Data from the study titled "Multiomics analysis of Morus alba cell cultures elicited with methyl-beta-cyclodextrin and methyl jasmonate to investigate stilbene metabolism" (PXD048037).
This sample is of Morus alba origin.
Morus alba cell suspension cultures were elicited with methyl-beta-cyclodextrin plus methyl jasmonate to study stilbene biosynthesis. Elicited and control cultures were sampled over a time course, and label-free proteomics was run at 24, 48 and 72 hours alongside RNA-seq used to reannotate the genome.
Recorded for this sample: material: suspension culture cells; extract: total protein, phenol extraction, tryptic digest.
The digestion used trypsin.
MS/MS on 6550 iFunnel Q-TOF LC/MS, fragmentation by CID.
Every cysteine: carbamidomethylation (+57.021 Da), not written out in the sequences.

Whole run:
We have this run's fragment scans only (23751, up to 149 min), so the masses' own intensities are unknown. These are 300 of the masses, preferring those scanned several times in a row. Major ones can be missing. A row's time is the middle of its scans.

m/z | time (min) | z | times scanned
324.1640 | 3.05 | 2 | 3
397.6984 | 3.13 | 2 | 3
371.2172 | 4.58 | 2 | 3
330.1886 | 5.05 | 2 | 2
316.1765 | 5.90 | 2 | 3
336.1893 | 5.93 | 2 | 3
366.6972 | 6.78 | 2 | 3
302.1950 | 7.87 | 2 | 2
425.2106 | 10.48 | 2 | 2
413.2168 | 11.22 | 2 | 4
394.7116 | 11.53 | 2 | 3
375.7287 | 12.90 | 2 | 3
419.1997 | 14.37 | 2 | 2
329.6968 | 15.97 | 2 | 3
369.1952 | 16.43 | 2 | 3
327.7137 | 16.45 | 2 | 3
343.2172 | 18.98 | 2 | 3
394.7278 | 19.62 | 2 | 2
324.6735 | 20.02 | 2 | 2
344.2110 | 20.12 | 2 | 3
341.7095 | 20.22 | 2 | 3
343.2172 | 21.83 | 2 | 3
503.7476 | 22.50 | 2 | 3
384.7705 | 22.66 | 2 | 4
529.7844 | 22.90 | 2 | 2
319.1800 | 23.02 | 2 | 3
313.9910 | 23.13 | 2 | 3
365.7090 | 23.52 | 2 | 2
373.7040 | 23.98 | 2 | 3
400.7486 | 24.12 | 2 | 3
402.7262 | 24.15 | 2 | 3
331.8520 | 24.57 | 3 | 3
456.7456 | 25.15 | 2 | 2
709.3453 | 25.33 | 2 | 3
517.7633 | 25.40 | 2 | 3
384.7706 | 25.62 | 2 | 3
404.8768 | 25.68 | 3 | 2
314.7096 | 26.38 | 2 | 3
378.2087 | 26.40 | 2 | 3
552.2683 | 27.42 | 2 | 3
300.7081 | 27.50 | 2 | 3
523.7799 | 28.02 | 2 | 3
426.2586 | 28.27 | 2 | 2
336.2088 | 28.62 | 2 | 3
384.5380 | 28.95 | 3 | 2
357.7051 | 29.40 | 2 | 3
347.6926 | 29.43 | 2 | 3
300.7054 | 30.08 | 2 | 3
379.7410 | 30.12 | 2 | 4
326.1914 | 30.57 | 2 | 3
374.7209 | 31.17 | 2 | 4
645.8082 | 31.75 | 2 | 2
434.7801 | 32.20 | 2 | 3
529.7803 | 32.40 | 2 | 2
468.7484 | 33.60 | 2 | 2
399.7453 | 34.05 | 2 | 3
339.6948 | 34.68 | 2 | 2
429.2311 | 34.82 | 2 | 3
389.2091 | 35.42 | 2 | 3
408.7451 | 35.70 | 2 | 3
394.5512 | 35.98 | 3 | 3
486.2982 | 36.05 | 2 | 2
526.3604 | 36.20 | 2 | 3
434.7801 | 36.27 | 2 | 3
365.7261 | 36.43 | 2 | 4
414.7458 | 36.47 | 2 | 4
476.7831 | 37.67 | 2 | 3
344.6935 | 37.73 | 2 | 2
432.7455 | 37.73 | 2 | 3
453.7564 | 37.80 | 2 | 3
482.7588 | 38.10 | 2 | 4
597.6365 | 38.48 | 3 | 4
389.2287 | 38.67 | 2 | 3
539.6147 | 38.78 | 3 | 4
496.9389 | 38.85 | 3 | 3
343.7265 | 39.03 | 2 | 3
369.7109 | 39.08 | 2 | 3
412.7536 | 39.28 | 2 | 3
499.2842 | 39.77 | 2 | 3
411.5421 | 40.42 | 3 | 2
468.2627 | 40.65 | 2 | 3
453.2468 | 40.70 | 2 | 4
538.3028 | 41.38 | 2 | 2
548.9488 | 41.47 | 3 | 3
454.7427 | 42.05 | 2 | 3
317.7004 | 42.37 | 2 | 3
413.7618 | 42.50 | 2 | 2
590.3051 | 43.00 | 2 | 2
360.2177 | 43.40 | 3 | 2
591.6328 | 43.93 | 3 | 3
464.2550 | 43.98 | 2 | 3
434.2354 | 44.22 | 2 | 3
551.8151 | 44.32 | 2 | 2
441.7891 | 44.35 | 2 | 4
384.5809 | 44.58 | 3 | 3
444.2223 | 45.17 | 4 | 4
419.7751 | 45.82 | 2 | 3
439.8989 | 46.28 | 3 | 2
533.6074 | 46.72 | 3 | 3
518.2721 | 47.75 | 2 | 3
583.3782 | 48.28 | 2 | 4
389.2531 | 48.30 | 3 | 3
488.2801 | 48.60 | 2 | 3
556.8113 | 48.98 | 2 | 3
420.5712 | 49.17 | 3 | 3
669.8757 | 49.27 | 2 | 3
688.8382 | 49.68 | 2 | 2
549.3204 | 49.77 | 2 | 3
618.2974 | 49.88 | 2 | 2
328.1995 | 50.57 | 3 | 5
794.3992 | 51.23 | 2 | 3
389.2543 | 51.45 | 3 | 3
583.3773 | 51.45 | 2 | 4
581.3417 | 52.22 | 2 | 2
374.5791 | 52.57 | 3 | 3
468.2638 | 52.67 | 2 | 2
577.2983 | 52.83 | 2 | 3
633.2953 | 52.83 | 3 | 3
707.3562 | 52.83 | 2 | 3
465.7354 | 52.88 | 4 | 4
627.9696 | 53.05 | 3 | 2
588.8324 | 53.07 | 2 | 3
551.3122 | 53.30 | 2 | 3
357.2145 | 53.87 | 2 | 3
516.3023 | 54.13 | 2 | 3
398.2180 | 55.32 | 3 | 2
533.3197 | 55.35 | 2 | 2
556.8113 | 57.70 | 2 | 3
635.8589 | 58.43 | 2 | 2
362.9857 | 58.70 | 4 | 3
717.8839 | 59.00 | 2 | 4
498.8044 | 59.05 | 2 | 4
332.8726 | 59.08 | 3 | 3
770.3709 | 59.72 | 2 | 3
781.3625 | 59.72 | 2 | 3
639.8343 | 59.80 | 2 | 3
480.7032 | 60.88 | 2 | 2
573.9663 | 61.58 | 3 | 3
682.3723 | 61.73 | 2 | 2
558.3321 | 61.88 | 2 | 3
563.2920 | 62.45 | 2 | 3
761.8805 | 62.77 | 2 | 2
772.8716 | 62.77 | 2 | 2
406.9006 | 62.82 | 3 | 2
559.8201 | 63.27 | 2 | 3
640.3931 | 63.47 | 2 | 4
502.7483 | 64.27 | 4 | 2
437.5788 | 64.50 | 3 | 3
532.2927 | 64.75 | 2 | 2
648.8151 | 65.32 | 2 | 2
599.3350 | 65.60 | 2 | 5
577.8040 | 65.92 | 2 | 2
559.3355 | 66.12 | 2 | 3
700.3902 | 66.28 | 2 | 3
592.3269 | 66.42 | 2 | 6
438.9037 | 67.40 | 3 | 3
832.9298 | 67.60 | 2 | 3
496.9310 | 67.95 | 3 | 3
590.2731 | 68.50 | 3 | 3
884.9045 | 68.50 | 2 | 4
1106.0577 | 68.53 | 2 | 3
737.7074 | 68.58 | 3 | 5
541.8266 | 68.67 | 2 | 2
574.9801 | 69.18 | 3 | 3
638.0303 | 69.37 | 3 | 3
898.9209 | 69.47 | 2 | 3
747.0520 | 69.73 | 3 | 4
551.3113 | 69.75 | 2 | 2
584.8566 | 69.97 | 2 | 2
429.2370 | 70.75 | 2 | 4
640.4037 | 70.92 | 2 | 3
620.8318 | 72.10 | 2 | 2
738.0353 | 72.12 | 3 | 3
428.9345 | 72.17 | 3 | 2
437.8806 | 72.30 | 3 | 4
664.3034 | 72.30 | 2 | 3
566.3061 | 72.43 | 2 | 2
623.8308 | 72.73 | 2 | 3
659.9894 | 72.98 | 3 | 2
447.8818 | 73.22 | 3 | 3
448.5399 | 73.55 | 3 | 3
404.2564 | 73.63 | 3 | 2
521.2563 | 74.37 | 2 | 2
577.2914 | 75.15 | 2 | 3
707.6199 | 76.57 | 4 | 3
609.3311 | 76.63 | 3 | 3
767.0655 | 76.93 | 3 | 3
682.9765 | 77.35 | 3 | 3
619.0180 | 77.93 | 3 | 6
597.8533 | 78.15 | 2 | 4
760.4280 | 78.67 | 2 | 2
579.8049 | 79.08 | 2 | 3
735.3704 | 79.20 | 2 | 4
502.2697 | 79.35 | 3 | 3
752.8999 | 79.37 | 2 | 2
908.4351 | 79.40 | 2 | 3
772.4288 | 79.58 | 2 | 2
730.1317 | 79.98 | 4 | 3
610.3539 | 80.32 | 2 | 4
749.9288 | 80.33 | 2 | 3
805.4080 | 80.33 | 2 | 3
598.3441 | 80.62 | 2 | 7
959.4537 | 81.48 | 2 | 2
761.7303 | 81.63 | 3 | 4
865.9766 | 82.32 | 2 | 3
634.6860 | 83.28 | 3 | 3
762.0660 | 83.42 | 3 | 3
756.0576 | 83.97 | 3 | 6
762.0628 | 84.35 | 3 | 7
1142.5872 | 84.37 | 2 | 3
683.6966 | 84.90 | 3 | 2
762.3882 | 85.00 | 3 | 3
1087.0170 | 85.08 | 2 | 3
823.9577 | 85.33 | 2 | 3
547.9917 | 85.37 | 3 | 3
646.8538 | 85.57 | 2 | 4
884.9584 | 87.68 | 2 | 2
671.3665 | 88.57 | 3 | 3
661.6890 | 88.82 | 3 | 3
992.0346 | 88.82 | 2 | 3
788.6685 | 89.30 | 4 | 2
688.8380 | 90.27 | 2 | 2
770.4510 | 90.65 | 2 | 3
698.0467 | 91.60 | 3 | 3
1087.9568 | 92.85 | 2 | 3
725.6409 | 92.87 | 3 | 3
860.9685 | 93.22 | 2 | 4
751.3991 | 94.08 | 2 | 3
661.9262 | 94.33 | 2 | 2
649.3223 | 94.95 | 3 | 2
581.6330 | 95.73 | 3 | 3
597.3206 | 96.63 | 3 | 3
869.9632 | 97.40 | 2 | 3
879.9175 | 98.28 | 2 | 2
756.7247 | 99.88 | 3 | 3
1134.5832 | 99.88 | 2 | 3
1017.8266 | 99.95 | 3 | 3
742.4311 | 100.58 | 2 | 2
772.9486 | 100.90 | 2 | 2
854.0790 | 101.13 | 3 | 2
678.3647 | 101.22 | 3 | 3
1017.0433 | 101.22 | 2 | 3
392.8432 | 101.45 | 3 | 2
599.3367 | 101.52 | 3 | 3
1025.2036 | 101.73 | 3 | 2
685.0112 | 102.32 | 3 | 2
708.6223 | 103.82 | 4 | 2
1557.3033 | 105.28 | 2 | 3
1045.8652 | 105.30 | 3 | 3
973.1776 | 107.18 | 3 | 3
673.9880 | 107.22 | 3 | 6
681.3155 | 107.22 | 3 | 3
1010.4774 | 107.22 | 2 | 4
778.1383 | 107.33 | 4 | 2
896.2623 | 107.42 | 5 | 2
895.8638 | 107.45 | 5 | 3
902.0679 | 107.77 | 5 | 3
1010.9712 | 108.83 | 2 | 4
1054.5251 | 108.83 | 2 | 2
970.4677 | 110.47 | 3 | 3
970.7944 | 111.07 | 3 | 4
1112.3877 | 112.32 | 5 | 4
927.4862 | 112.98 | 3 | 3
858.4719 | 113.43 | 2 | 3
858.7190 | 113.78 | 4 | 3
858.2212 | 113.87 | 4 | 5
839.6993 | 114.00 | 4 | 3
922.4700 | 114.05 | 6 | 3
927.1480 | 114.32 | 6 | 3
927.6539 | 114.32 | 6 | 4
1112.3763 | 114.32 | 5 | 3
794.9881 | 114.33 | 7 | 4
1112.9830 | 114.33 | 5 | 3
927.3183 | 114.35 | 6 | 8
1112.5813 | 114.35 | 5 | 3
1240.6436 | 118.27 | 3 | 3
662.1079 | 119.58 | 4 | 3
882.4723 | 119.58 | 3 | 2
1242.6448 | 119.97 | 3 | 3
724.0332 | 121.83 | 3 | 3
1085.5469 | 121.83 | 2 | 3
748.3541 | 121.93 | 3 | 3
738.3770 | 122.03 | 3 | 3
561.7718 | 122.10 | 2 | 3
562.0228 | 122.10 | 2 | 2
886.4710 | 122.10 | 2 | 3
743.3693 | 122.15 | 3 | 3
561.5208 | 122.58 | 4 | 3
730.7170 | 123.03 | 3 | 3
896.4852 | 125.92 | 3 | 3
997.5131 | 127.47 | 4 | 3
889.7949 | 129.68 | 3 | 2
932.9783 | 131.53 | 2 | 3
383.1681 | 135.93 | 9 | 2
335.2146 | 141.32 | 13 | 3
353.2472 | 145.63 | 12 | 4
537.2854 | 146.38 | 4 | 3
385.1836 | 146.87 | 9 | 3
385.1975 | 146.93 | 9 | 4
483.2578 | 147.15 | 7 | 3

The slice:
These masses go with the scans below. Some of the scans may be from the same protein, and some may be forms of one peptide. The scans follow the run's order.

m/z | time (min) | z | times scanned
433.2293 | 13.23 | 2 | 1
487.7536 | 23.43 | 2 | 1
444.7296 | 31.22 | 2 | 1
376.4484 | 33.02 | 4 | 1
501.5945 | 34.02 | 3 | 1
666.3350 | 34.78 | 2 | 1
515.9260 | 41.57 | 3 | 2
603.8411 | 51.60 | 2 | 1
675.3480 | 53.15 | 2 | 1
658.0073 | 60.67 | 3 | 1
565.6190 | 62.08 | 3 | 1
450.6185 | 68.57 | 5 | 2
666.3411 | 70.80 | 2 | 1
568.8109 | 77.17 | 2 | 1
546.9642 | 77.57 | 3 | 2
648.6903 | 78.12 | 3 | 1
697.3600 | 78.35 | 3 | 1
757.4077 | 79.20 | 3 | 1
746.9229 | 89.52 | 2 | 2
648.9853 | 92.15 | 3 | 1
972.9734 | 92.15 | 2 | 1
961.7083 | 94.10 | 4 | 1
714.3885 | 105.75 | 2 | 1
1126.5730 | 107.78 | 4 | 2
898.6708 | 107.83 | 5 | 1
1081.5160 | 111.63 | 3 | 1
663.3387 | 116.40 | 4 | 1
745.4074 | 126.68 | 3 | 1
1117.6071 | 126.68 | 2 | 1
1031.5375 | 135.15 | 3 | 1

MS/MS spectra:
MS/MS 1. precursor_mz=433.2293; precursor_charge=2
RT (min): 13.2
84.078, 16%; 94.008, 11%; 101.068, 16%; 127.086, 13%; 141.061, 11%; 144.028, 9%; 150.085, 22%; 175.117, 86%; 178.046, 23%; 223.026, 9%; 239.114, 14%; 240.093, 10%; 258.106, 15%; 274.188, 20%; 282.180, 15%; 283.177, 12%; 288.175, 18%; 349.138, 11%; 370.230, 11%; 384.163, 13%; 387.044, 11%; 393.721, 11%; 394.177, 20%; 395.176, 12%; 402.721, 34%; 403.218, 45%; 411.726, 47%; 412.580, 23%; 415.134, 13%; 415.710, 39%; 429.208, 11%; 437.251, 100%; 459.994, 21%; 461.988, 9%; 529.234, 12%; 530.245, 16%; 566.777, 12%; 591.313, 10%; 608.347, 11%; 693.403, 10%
Peak labels:
- y1, 175.117
- b3-H2O, 240.093
- b3, 258.106
- y2, 274.188
- b4, 429.208
- y3, 437.251
- y4-NH3, 591.313
- y4, 608.347
Plausible peptides:
- EGAK(carb)YVR, very likely

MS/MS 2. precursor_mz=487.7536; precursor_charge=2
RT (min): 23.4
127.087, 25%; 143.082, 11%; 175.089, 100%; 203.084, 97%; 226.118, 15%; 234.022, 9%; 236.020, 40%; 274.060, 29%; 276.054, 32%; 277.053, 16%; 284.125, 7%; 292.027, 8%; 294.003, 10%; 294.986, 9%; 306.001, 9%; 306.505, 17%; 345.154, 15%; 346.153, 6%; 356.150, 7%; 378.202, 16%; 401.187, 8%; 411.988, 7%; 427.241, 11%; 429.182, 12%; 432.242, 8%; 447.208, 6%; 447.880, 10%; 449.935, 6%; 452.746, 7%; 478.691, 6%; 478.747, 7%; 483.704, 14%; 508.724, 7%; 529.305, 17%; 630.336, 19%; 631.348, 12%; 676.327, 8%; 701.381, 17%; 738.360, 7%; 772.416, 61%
Peak labels:
- internal AA, 143.082
- a2, 175.089
- b2, 203.084
- b4, 345.154
- y8-NH3^2, 378.202
- y4, 432.242
- precursor-H2O^2, 478.747
- y5, 529.305
- y6, 630.336
- y7, 701.381
- y8, 772.416
Plausible peptides:
- AMAATPADVK, near certain

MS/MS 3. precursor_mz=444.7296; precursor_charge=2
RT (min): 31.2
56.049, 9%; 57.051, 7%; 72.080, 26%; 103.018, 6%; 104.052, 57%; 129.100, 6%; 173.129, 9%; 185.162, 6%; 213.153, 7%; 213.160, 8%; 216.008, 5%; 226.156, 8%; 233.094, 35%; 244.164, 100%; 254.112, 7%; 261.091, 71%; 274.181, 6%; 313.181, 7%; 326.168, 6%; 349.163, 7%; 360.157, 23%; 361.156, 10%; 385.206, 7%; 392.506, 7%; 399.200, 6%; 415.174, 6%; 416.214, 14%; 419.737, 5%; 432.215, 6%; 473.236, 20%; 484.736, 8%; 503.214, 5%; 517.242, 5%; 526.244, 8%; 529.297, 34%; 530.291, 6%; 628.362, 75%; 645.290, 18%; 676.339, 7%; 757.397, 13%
Peak labels:
- V immonium, 72.080
- M immonium, 104.052
- y1-H2O, 129.100
- internal VI, 213.160
- y2-H2O, 226.156
- a2, 233.094
- y2, 244.164
- b2, 261.091
- b3, 360.157
- internal VIGD, 385.206
- y4, 416.214
- b4, 473.236
- y5, 529.297
- y6, 628.362
- b6, 645.290
- y7, 757.397
Plausible peptides:
- MEVIGDPK, near certain

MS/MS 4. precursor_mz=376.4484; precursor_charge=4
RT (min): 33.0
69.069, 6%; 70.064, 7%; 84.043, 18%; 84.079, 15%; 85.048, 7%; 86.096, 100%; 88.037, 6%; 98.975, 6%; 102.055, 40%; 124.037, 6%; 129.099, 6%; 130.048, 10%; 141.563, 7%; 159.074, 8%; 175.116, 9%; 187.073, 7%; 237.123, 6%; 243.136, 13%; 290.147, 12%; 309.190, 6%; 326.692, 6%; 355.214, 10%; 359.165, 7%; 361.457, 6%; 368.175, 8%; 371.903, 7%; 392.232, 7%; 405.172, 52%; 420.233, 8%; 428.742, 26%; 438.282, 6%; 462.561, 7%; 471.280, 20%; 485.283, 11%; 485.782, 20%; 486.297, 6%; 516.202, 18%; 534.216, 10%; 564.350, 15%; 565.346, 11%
Peak labels:
- E-H2O immonium, 84.043
- L/I immonium, 86.096
- E immonium, 102.055
- y1, 175.116
- internal IE, 243.136
- y2, 290.147
- b6-H2O^2, 355.214
- y3, 405.172
- b7-NH3^2, 420.233
- b7^2, 428.742
- b8^2, 485.283
- y4-H2O, 516.202
- y4, 534.216
Plausible peptides:
- KEEVKIEIEDDR, very likely

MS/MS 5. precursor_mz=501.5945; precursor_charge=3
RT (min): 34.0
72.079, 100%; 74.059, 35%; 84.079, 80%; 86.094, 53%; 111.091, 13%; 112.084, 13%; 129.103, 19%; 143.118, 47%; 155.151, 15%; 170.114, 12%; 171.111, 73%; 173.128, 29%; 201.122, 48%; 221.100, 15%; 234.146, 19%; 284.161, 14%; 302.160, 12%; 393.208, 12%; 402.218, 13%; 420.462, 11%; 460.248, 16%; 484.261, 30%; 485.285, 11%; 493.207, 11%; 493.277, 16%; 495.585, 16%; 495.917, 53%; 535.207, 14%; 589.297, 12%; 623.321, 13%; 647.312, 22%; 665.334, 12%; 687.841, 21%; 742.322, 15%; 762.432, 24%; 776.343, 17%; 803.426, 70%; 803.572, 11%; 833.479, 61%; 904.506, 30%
Peak labels:
- V immonium, 72.079
- b8^2, 485.285
- precursor-NH3^3, 495.917
- y10^2, 623.321
- y11^2, 687.841
- y6, 776.343
Plausible peptides:
- KEEVKIEIEDDR, very likely

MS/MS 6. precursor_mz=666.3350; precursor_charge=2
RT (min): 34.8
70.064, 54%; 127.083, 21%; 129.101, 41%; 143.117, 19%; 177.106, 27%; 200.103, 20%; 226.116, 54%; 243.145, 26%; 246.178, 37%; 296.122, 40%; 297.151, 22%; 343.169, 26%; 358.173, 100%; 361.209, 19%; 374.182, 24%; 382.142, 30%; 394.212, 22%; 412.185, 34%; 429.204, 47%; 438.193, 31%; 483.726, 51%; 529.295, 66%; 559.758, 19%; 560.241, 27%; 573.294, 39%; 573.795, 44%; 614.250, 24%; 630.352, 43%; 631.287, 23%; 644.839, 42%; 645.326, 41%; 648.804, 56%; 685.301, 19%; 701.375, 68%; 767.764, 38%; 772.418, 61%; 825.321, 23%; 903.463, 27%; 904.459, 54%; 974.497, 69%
Relative to scan 2, this peptide measures about 357.16 Da heavier. Shared peaks include scan 2's y5, y7 and y8. Shifted by that mass: that scan's b2 to 560.241 (b5 here).
Peak labels:
- P immonium, 70.064
- y1-H2O, 129.101
- internal AK(carb), 243.145
- y2, 246.178
- b3, 358.173
- y3, 361.209
- internal K(carb)AM, 374.182
- b4-NH3, 412.185
- b4, 429.204
- y5, 529.295
- b5, 560.241
- y11^2, 573.294
- y11^2+i, 573.795
- b6-NH3, 614.250
- y6, 630.352
- b6, 631.287
- b7-NH3, 685.301
- y7, 701.375
- y8, 772.418
- y9, 903.463
- y10, 974.497
Plausible peptides:
- DAK(carb)AMAATPADVK, very likely

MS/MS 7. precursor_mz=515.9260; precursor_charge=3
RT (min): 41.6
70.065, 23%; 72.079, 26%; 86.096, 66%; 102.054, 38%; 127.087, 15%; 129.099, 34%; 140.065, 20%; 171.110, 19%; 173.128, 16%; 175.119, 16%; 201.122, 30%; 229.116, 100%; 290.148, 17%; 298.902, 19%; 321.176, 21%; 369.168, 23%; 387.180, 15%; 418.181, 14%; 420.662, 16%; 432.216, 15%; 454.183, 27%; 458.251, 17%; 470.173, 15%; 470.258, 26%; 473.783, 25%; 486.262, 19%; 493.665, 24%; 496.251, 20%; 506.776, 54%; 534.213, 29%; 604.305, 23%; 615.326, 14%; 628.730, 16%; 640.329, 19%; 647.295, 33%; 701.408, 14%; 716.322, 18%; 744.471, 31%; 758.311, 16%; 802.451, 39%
Against scan 4, the neutral mass is about 42.99 Da heavier. Shared peaks include scan 4's y1, y2 and y4.
Peak labels:
- V immonium, 72.079
- L/I immonium, 86.096
- E immonium, 102.054
- y1, 175.119
- y2, 290.148
- b3, 387.180
- b4, 486.262
- y4, 534.213
- b5-NH3, 640.329
- y5, 647.295
Plausible peptides:
- KEEVK(carb)IEIEDDR, likely
- K(carb)EEVKIEIEDDR, long shot
Same sequence; the site is what is uncertain.

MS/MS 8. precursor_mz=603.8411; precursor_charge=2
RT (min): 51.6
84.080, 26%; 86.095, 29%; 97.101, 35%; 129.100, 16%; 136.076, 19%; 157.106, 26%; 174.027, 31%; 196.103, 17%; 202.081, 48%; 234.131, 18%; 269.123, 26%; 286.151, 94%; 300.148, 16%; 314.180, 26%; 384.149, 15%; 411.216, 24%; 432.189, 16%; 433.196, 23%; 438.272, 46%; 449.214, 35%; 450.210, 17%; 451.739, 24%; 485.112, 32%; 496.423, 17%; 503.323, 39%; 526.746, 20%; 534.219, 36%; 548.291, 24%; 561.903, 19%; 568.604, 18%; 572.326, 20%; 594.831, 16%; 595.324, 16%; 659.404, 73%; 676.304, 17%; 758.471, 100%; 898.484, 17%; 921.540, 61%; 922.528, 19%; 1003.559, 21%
Peak labels:
- K-NH3 immonium, 84.080
- L/I immonium, 86.095
- Y immonium, 136.076
- b2-NH3, 269.123
- b2, 286.151
- b3-NH3, 432.189
- b3, 449.214
- y5, 503.323
- b4, 548.291
- precursor-H2O^2, 594.831
- precursor-NH3^2, 595.324
- y7, 659.404
- y8, 758.471
- y9, 921.540
- b9, 1003.559
Plausible peptides:
- NK(carb)YVGVSLVGK, very likely

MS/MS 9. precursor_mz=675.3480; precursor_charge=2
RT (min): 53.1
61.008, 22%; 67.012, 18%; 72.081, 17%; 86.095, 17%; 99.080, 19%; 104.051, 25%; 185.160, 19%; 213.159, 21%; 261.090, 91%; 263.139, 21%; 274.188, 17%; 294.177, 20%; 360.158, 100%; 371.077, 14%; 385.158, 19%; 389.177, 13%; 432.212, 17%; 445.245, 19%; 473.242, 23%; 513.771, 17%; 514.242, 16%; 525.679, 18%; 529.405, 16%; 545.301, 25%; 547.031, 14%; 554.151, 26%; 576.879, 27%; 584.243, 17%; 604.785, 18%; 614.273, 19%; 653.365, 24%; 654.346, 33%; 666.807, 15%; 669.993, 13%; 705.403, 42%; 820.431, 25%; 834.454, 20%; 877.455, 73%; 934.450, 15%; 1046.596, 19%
Relative to scan 3, this peptide measures about 461.24 Da heavier. Shared peaks include scan 3's b2, b3 and b4. Moved by the same mass: that scan's y2 to 705.403 (y5 here), y4 to 877.455 (y7 here).
Peak labels:
- V immonium, 72.081
- L/I immonium, 86.095
- M immonium, 104.051
- internal VI, 213.159
- b2, 261.090
- internal YV, 263.139
- y2, 274.188
- b3, 360.158
- a4, 445.245
- b4, 473.242
- y9^2, 545.301
- y5, 705.403
- y6, 820.431
- y7, 877.455
Plausible peptides:
- MEVIGDPK(carb)YVR, very likely

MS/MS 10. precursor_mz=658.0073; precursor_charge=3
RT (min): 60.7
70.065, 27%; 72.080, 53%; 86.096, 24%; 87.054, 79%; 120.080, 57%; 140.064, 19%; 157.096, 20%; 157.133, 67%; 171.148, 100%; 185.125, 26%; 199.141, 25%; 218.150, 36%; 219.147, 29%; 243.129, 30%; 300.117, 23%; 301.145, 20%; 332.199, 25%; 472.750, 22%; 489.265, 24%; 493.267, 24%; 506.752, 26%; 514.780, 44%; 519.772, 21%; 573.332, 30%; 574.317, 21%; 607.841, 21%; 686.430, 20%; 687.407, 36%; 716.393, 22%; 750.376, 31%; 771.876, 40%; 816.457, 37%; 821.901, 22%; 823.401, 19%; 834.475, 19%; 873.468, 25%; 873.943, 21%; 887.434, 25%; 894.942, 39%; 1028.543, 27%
Peak labels:
- P immonium, 70.065
- V immonium, 72.080
- L/I immonium, 86.096
- N immonium, 87.054
- F immonium, 120.080
- internal VG, 157.096
- a2, 171.148
- b2, 199.141
- y2, 218.150
- y9^2, 514.780
- y6, 687.407
- b7, 716.393
- y7, 816.457
- y15^2, 823.401
- y17^2, 887.434
- y9, 1028.543
Plausible peptides:
- VVGAFLEGGNPDENK(carb)AIAK, long shot

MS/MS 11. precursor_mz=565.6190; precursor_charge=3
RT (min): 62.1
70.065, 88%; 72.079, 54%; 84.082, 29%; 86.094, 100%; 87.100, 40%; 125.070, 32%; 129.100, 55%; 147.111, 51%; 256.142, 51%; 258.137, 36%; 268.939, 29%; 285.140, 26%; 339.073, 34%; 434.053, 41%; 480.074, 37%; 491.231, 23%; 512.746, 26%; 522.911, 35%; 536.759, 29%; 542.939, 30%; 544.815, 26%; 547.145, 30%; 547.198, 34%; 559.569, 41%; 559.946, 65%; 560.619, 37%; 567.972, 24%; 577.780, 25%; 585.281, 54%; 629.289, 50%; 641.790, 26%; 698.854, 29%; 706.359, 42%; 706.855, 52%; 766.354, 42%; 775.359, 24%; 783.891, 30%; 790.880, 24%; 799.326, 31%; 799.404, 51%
Peak labels:
- P immonium, 70.065
- K-NH3 immonium, 84.082
- L/I immonium, 86.094
- y1, 147.111
- a2, 256.142
- precursor-NH3^3, 559.946
- b9^2, 585.281
- y11^2, 706.359
- y11^2+i, 706.855
- b12-NH3^2, 766.354
- y12-NH3^2, 790.880
- y12^2, 799.404
Plausible peptides:
- PWFRPENLEHNQK, toss-up

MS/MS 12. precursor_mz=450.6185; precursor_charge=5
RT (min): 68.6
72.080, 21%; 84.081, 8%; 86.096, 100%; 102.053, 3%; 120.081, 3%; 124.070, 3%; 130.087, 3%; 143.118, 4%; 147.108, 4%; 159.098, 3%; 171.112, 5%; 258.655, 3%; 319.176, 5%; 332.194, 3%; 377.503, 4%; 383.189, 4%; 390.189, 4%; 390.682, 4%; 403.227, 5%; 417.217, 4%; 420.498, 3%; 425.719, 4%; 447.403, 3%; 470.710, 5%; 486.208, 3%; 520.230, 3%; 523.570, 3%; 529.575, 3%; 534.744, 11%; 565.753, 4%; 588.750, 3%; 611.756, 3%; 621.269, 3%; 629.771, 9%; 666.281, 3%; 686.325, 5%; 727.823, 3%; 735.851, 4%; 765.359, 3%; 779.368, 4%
Peak labels:
- V immonium, 72.080
- K-NH3 immonium, 84.081
- L/I immonium, 86.096
- E immonium, 102.053
- F immonium, 120.081
- y1-NH3, 130.087
- a2, 143.118
- b2, 171.112
- y6^2, 332.194
- b7^2, 390.189
- y4, 403.227
- y11-NH3^2, 621.269
- y11^2, 629.771
- y12^2, 686.325
- y13^2, 735.851
- b7, 779.368
Plausible peptides:
- LGEHNIDVLEGNEQFINAAK + a potassium ion in place of a proton (+37.956 Da) (site open), toss-up

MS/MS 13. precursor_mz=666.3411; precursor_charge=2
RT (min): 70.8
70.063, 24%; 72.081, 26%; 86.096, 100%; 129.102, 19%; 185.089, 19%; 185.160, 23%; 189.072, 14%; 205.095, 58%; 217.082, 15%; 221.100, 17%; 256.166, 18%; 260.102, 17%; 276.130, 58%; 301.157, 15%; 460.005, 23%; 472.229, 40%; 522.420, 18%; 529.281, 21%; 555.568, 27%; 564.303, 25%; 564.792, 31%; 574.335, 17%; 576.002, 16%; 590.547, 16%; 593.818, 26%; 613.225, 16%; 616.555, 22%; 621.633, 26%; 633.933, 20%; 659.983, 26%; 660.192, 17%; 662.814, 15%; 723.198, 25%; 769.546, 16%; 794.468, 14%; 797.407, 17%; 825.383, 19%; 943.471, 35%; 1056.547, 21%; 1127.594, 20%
Peak labels: none made
Plausible peptides: unidentified

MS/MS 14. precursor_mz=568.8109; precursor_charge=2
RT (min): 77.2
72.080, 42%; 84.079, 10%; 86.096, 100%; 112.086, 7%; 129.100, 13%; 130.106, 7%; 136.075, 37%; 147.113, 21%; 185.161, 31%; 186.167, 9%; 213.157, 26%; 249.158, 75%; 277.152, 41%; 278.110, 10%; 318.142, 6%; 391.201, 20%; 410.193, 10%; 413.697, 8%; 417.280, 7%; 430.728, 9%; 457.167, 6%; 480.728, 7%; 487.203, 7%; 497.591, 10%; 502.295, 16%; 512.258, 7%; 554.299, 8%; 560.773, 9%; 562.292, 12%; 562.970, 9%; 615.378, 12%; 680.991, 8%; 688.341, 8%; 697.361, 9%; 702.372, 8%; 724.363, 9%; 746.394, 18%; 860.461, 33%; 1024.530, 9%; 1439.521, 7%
Peak labels:
- V immonium, 72.080
- L/I immonium, 86.096
- R-NH3 immonium, 112.086
- Y immonium, 136.075
- internal VL, 213.157
- a2, 249.158
- b2, 277.152
- internal YN, 278.110
- b3, 391.201
- y7^2, 430.728
- y4, 502.295
- y5, 615.378
- y7, 860.461
Plausible peptides:
- LYNMIDVLR, very likely

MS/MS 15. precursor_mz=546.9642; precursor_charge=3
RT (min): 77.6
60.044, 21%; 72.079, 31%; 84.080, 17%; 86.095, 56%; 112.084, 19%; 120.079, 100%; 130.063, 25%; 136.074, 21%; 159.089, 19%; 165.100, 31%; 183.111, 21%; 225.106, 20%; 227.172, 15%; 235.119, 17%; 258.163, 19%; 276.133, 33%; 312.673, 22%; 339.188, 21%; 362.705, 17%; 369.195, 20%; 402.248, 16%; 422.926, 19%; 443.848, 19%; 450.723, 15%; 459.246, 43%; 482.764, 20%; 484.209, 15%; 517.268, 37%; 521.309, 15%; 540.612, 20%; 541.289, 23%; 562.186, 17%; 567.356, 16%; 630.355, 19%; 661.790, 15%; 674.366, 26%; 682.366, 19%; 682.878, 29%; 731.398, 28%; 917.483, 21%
Peak labels:
- V immonium, 72.079
- L/I immonium, 86.095
- F immonium, 120.079
- W immonium, 159.089
- internal PH, 235.119
- b2, 276.133
- y3, 402.248
- y7^2, 459.246
- y4, 517.268
- precursor-NH3^3, 541.289
- y5, 630.355
- y11^2, 682.366
- y6, 731.398
- y7, 917.483
Plausible peptides:
- FQPHIVWTLDQVR, near certain

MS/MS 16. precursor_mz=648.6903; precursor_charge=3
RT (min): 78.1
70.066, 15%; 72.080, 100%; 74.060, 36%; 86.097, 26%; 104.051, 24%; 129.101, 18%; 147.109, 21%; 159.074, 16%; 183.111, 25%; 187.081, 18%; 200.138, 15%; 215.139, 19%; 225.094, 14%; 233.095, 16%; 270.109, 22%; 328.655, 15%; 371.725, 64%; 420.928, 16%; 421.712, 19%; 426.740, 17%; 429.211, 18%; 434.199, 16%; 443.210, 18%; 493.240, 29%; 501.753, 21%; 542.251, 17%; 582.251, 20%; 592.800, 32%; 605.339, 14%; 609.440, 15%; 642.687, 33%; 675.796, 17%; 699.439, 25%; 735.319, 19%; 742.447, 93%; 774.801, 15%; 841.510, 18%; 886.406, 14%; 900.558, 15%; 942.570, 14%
Peak labels:
- P immonium, 70.066
- V immonium, 72.080
- y1^2, 74.060
- L/I immonium, 86.097
- M immonium, 104.051
- y1-H2O, 129.101
- b2, 159.074
- internal LT, 215.139
- y6^2, 371.725
- precursor-H2O^3, 642.687
- y6, 742.447
- y7, 841.510
- b9-NH3, 886.406
- y8, 942.570
Plausible peptides:
- ASMENGVLTVTVPK(carb)VEVK, long shot
- ASMENGVLTVTVPKVEVK(carb), long shot
Same sequence; the site is what is uncertain.

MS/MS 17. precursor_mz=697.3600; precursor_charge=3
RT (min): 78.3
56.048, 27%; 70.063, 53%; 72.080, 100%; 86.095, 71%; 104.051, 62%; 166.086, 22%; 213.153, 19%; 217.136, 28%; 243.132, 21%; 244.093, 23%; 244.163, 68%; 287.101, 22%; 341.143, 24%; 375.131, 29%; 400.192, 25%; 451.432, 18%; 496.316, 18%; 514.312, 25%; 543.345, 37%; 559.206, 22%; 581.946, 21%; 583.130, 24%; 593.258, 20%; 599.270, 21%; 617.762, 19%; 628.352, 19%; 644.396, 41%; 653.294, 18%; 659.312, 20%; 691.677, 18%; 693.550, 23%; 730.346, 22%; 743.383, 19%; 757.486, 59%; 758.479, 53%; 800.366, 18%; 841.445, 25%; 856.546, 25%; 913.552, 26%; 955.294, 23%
Peak labels:
- P immonium, 70.063
- V immonium, 72.080
- L/I immonium, 86.095
- M immonium, 104.051
- internal EN, 244.093
- y2, 244.163
- internal MEN, 375.131
- y10^2, 514.312
- y5, 543.345
- b11^2, 617.762
- y6, 644.396
- precursor-NH3^3, 691.677
- y7, 757.486
- y8, 856.546
Plausible peptides:
- MEEVRASMENGVLTVTVPK, very likely

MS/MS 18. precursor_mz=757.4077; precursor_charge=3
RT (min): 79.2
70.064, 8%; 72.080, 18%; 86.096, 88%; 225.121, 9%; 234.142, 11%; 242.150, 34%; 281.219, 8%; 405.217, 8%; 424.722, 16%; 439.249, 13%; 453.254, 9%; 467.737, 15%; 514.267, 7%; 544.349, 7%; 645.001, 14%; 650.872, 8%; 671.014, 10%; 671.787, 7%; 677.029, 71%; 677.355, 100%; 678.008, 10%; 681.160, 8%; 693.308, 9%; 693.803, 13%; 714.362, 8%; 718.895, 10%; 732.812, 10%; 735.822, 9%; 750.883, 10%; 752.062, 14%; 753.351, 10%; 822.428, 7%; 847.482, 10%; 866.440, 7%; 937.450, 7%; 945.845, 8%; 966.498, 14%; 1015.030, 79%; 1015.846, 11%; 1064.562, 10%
Peak labels:
- P immonium, 70.064
- V immonium, 72.080
- L/I immonium, 86.096
- b2-NH3, 225.121
- y2, 234.142
- b2, 242.150
- y8, 822.428
- y18^2, 966.498
- y19^2, 1015.030
- y10, 1064.562
Plausible peptides:
- IQPPVESLDQVKNEGLAFASK, very likely

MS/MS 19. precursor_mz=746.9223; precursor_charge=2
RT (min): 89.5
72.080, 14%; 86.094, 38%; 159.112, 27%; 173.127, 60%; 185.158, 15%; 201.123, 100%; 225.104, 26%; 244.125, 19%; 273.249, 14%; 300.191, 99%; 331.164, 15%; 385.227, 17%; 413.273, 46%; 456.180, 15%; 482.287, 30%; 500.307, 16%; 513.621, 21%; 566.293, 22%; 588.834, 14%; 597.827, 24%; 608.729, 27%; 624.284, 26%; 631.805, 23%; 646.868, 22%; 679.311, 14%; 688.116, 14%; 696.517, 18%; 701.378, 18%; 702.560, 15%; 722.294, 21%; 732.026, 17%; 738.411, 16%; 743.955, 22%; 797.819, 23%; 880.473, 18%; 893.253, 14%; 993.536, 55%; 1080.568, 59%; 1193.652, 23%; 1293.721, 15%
Peak labels:
- V immonium, 72.080
- L/I immonium, 86.094
- a2, 173.127
- b2, 201.123
- b3, 300.191
- b4, 413.273
- b5, 500.307
- y4, 566.293
- y12^2, 646.868
- b8, 701.378
- precursor-NH3^2, 738.411
- y9, 993.536
- y10, 1080.568
- y11, 1193.652
Plausible peptides:
- TVVLSGGSLIDYLR, very likely

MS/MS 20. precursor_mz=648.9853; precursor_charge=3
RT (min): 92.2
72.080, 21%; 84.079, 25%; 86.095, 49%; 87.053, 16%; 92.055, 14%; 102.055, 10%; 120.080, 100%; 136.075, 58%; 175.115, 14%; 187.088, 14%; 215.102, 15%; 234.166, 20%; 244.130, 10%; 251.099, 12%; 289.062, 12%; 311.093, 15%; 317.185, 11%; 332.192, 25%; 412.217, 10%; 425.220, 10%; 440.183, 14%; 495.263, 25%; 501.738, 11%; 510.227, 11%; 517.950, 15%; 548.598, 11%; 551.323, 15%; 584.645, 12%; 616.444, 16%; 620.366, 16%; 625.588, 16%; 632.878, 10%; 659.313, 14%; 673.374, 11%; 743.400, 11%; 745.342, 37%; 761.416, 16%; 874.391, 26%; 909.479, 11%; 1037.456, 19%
Peak labels:
- L/I immonium, 86.095
- E immonium, 102.055
- F immonium, 120.080
- Y immonium, 136.075
- y2-NH3, 244.130
- y3, 332.192
- internal FYE, 440.183
- y8-H2O^2, 510.227
- b8-H2O, 743.400
- y6, 745.342
- b8, 761.416
- y7, 874.391
- y8, 1037.456
Plausible peptides:
- LFTSGIAAFYESYYANK, very likely

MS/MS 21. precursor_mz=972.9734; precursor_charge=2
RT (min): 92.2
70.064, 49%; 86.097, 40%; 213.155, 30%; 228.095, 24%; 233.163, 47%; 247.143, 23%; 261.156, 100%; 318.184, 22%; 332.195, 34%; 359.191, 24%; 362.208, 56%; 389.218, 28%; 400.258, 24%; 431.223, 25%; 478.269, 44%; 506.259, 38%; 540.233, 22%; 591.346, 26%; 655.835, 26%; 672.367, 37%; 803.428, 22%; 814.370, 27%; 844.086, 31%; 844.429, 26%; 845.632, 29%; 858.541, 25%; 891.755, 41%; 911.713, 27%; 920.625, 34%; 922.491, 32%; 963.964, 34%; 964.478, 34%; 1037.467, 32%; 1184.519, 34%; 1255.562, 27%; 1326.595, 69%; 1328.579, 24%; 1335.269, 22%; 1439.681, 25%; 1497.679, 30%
Peak labels:
- L/I immonium, 86.097
- a2, 233.163
- b2, 261.156
- y3, 332.195
- internal TSGI, 359.191
- b3, 362.208
- b4-H2O, 431.223
- b5, 506.259
- b7-H2O, 672.367
- precursor-H2O^2, 963.964
- y8, 1037.467
- y9, 1184.519
- y10, 1255.562
- y11, 1326.595
- y12, 1439.681
Plausible peptides:
- LFTSGIAAFYESYYANK, near certain

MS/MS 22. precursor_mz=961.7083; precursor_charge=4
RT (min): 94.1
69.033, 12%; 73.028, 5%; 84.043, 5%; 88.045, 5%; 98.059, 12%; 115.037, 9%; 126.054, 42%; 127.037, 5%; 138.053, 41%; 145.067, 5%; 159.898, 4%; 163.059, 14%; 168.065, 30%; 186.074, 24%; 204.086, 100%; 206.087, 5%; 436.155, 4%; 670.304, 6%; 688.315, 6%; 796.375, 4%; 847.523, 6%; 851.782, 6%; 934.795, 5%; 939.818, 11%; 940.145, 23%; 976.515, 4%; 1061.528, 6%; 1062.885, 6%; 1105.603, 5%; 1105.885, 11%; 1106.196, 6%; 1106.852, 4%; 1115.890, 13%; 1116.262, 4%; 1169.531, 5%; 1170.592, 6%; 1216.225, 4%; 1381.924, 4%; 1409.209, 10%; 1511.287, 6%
Peak labels: none made
Plausible peptides: unassigned

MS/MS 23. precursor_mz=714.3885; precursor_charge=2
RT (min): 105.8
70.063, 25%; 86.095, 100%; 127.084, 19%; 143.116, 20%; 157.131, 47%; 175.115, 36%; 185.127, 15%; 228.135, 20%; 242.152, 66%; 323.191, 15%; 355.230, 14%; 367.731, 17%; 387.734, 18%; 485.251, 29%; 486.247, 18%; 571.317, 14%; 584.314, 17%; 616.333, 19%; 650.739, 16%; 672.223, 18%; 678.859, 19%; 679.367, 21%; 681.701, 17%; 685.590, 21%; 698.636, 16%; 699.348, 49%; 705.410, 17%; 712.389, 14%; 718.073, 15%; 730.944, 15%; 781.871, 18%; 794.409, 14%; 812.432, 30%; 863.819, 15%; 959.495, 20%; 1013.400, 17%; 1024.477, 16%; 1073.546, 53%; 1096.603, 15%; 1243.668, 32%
Peak labels:
- L/I immonium, 86.095
- a2, 157.131
- b2, 185.127
- internal LN, 228.135
- b3, 242.152
- b4, 355.230
- y3, 485.251
- y4, 584.314
- b6, 616.333
- y11^2, 678.859
- y11^2+i, 679.367
- y5, 699.348
- b7-NH3, 712.389
- y6-H2O, 794.409
- y6, 812.432
- y7, 959.495
- y8, 1073.546
- y10, 1243.668
Plausible peptides:
- AIGLNFIDVYFR, near certain

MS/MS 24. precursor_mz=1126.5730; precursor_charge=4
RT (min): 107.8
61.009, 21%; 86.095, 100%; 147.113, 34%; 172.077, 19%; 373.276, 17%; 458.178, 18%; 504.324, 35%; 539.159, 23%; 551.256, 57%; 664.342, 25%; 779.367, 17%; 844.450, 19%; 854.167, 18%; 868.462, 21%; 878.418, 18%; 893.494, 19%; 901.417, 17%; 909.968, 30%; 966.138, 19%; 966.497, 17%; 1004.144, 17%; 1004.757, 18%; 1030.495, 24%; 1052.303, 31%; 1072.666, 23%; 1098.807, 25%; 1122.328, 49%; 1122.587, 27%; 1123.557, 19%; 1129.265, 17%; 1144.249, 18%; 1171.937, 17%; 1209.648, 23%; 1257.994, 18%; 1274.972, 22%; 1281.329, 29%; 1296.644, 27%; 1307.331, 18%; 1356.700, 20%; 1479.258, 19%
Peak labels:
- L/I immonium, 86.095
- y1, 147.113
- y3, 373.276
- y4, 504.324
- b5, 551.256
- b6, 664.342
- b7, 779.367
Plausible peptides:
- LGEHNIDVLEGNEQFINAAKIIT(fo)HPNFNGNTLDNDIMLIK, long shot
- LGEHNIDVLEGNEQFINAAK(fo)IITHPNFNGNTLDNDIMLIK, long shot
- LGEHNIDVLEGNEQFINAAKIITHPNFNGNT(fo)LDNDIMLIK, long shot
Same sequence; the site is what is uncertain.

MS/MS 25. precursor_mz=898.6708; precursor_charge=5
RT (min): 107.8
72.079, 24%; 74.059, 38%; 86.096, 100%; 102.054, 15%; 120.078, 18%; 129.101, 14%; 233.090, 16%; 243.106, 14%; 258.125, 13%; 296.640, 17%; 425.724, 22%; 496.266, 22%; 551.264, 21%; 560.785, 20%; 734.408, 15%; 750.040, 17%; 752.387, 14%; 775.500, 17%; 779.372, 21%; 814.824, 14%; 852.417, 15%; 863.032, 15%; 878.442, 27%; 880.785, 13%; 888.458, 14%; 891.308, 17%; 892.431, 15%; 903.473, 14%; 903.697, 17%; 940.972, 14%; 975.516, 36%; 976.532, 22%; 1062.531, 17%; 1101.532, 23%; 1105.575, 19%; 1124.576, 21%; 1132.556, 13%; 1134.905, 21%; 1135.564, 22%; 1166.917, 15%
Peak labels: none made
Plausible peptides: not identified

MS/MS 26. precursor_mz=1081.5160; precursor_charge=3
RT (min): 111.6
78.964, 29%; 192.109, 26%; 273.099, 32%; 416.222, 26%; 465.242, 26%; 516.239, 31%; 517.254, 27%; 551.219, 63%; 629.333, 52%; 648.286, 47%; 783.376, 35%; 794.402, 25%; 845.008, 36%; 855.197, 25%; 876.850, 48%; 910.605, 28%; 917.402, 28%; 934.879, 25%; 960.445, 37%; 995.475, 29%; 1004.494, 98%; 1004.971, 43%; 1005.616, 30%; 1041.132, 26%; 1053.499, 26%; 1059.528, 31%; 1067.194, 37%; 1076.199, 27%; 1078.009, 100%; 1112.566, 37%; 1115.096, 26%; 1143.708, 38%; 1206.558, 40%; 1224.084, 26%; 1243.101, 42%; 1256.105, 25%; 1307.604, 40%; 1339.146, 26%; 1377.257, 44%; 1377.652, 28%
Peak labels:
- y4-NH3, 416.222
- b5, 516.239
- b6, 629.333
- y8, 917.402
- b9, 960.445
- y19-H2O^2, 995.475
- y19^2, 1004.494
- y20^2, 1078.009
- y22^2, 1206.558
- y24^2, 1307.604
Plausible peptides:
- LAAMEIMAEQFPGAFAGYSLQVMESHQASK, toss-up

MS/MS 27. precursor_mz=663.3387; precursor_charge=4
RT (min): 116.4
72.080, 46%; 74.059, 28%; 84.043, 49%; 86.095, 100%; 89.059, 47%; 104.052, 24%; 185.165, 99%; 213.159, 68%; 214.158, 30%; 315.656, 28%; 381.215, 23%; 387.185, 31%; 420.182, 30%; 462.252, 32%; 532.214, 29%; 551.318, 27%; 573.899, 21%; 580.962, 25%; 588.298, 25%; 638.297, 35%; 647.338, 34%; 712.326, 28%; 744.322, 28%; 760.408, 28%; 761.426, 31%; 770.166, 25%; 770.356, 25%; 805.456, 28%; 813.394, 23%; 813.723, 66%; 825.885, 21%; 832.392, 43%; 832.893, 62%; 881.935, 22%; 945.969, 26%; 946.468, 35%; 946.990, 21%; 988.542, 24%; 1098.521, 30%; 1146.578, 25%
Peak labels:
- V immonium, 72.080
- y1^2, 74.059
- E-H2O immonium, 84.043
- L/I immonium, 86.095
- a2, 185.165
- b2, 213.159
- y6-NH3^2, 315.656
- internal LEGS, 387.185
- y4, 462.252
- y6, 647.338
- y7, 760.408
- y20^2, 1098.521
Plausible peptides:
- VILEGSPESPLDFIQVQIANVESK with a calcium ion in place of two protons (+37.947 Da) (unlocalised), toss-up

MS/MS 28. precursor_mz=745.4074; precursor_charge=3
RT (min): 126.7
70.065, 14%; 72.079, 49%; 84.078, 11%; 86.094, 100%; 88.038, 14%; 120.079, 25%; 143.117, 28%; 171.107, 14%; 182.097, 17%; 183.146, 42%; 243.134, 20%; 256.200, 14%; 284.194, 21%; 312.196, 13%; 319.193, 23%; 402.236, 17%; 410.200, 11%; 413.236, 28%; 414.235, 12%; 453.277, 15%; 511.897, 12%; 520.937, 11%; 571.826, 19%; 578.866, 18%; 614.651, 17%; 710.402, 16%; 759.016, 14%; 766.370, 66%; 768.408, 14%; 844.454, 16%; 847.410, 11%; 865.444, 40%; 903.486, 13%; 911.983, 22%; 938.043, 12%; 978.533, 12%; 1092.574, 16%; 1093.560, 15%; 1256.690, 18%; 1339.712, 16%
Peak labels:
- P immonium, 70.065
- V immonium, 72.079
- L/I immonium, 86.094
- D immonium, 88.038
- F immonium, 120.079
- a2, 143.117
- internal IE, 243.134
- a3, 256.200
- b3, 284.194
- y3, 319.193
- b4, 413.236
- b7, 710.402
- y7, 766.370
- y8, 865.444
- y9, 978.533
- y10, 1092.574
- b12, 1256.690
Plausible peptides:
- GLIEPISSVFVNLVNADFTAK, very likely

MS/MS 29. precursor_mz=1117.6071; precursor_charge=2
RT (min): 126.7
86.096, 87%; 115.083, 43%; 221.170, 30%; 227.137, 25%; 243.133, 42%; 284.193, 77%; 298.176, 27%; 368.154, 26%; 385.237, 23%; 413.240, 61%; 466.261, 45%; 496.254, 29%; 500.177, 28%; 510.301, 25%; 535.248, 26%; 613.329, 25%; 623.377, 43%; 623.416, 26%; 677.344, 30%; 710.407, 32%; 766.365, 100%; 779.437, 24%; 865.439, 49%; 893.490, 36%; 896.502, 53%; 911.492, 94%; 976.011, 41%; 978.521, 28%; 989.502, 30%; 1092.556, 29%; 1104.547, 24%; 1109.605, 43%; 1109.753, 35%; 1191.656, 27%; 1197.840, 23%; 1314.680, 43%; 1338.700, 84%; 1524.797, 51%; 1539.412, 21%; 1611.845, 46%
Same neutral mass as scan 28, in a different charge state and at about the same time. Shared peaks include that scan's b3, b4, b7, y7, y8, y9 and y10.
Peak labels:
- L/I immonium, 86.096
- internal IE, 243.133
- b3, 284.193
- internal PIS, 298.176
- b4, 413.240
- y4, 466.261
- b5, 510.301
- b6, 623.377
- b7, 710.407
- y7, 766.365
- b8-H2O, 779.437
- y8, 865.439
- b9, 896.502
- y17^2, 911.492
- y18^2, 976.011
- y9, 978.521
- y10, 1092.556
- y11, 1191.656
- y12, 1338.700
- y14, 1524.797
- y15, 1611.845
Plausible peptides:
- GLIEPISSVFVNLVNADFTAK, near certain

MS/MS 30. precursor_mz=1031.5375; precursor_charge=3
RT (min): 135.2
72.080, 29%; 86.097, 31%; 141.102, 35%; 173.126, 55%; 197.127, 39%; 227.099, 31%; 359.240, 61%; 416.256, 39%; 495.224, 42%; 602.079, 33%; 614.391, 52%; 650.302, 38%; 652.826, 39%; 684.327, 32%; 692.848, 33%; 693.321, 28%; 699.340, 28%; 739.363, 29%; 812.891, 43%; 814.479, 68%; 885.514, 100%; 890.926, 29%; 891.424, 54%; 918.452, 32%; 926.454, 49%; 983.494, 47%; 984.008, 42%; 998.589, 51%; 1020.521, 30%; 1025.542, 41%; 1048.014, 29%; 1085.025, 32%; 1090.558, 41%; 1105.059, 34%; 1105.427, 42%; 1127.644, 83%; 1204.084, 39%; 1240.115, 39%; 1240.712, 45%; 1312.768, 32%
Peak labels:
- V immonium, 72.080
- L/I immonium, 86.097
- a2, 173.126
- y3, 359.240
- y4, 416.256
- y6, 614.391
- b14^2, 684.327
- b15-H2O^2, 739.363
- b16^2, 812.891
- y8, 814.479
- y9, 885.514
- b18^2, 890.926
- b18^2+i, 891.424
- b19^2, 926.454
- y10, 998.589
- precursor-NH3^3, 1025.542
- y11, 1127.644
- b24^2, 1204.084
- y12, 1240.712
Plausible peptides:
- VTATPHLGASTMEAQEGVAIEIAEAVVGALR isolated at M+1, likely
- VTATPHLGASTMEAQ(deam)EGVAIEIAEAVVGALR, long shot
Deamidation and a 13C precursor both add about 1 Da.

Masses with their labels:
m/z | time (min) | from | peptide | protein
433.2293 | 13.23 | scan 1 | EGAK(carb)YVR | SHSP domain-containing protein (W9QZZ7)
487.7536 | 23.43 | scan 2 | AMAATPADVK | SHSP domain-containing protein (W9QZZ7)
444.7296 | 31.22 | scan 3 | MEVIGDPK | NADP-dependent oxidoreductase domain-containing protein (W9QJ44)
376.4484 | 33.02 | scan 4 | KEEVKIEIEDDR | SHSP domain-containing protein (W9R7P7)
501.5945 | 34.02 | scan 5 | KEEVKIEIEDDR | SHSP domain-containing protein (W9R7P7)
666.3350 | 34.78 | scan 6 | DAK(carb)AMAATPADVK | SHSP domain-containing protein (W9QZZ7)
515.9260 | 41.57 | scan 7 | KEEVK(carb)IEIEDDR (site uncertain) | SHSP domain-containing protein (W9R7P7)
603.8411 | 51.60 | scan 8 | NK(carb)YVGVSLVGK | D-3-phosphoglycerate dehydrogenase (W9RY65)
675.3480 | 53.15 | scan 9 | MEVIGDPK(carb)YVR | NADP-dependent oxidoreductase domain-containing protein (W9QJ44)
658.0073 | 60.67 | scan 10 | VVGAFLEGGNPDENK(carb)AIAK (only a guess) | monodehydroascorbate reductase (NADH) (W9QI51), if the peptide is right
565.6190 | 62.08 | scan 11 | PWFRPENLEHNQK (only a guess) | NADP-dependent oxidoreductase domain-containing protein (W9QJ44), if the peptide is right
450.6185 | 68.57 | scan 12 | LGEHNIDVLEGNEQFINAAK with a potassium ion in place of a proton (+37.956 Da) (unlocalised) (only a guess) | Trypsin (P00761) of Sus scrofa, a contaminant, if the peptide is right
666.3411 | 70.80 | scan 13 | unknown | -
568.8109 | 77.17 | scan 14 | LYNMIDVLR | 4-hydroxy-tetrahydrodipicolinate reductase (W9QQT4)
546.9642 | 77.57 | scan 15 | FQPHIVWTLDQVR | Sulfurtransferase (W9R534)
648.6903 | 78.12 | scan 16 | ASMENGVLTVTVPK(carb)VEVK (only a guess) | SHSP domain-containing protein (W9R7P7), if the peptide is right
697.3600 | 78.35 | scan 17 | MEEVRASMENGVLTVTVPK | SHSP domain-containing protein (W9R7P7)
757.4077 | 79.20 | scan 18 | IQPPVESLDQVKNEGLAFASK | monodehydroascorbate reductase (NADH) (W9QI51)
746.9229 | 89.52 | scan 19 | TVVLSGGSLIDYLR | Probable 6-phosphogluconolactonase (W9QUG6)
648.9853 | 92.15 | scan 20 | LFTSGIAAFYESYYANK | monodehydroascorbate reductase (NADH) (W9QI51)
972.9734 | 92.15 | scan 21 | LFTSGIAAFYESYYANK | monodehydroascorbate reductase (NADH) (W9QI51)
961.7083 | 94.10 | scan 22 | unknown | -
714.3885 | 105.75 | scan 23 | AIGLNFIDVYFR | Probable quinone oxidoreductase (W9RQX7)
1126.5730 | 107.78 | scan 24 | LGEHNIDVLEGNEQFINAAKIIT(fo)HPNFNGNTLDNDIMLIK (only a guess) | Trypsin (P00761) of Sus scrofa, a contaminant, if the peptide is right
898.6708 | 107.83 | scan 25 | unknown | -
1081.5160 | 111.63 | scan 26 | LAAMEIMAEQFPGAFAGYSLQVMESHQASK (uncertain) | 4-hydroxy-tetrahydrodipicolinate reductase (W9QQT4), if the peptide is right
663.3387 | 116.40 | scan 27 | VILEGSPESPLDFIQVQIANVESK with a calcium ion in place of two protons (+37.947 Da) (unlocalised) (only a guess) | D-3-phosphoglycerate dehydrogenase (W9RY65), if the peptide is right
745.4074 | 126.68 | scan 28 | GLIEPISSVFVNLVNADFTAK | D-3-phosphoglycerate dehydrogenase (W9RY65)
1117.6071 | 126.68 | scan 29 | GLIEPISSVFVNLVNADFTAK | D-3-phosphoglycerate dehydrogenase (W9RY65)
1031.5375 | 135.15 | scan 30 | VTATPHLGASTMEAQEGVAIEIAEAVVGALR isolated at M+1 (uncertain) | D-3-phosphoglycerate dehydrogenase (W9RY65), if the peptide is right

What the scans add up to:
- Scans 1, 2 and 6: 3 peptides of SHSP domain-containing protein (L484_003777, W9QZZ7, Morus notabilis). These scans cover residues 43-55 and 98-104 of its 159 residues.
- Scans 3 and 9: 2 peptides of NADP-dependent oxidoreductase domain-containing protein (L484_022319, W9QJ44, Morus notabilis). These scans cover residues 100-110 of its 344 residues. Scan 11 may belong here too.
- Scans 4, 5, 7 and 17: 2 peptides of SHSP domain-containing protein (L484_000756, W9R7P7, Morus notabilis). These scans cover residues 71-82 and 123-141 of its 156 residues. Scan 16 may belong here too.
- Scans 8, 28 and 29: 2 peptides of D-3-phosphoglycerate dehydrogenase (L484_027470, W9RY65, Morus notabilis). These scans cover residues 8-18 and 254-274 of its 420 residues. Scans 27 and 30 may belong here too.
- Scans 18, 20 and 21: 2 peptides of monodehydroascorbate reductase (NADH) (L484_013778, W9QI51, Morus notabilis). These scans cover residues 202-218 and 441-461 of its 462 residues. Scan 10 may belong here too.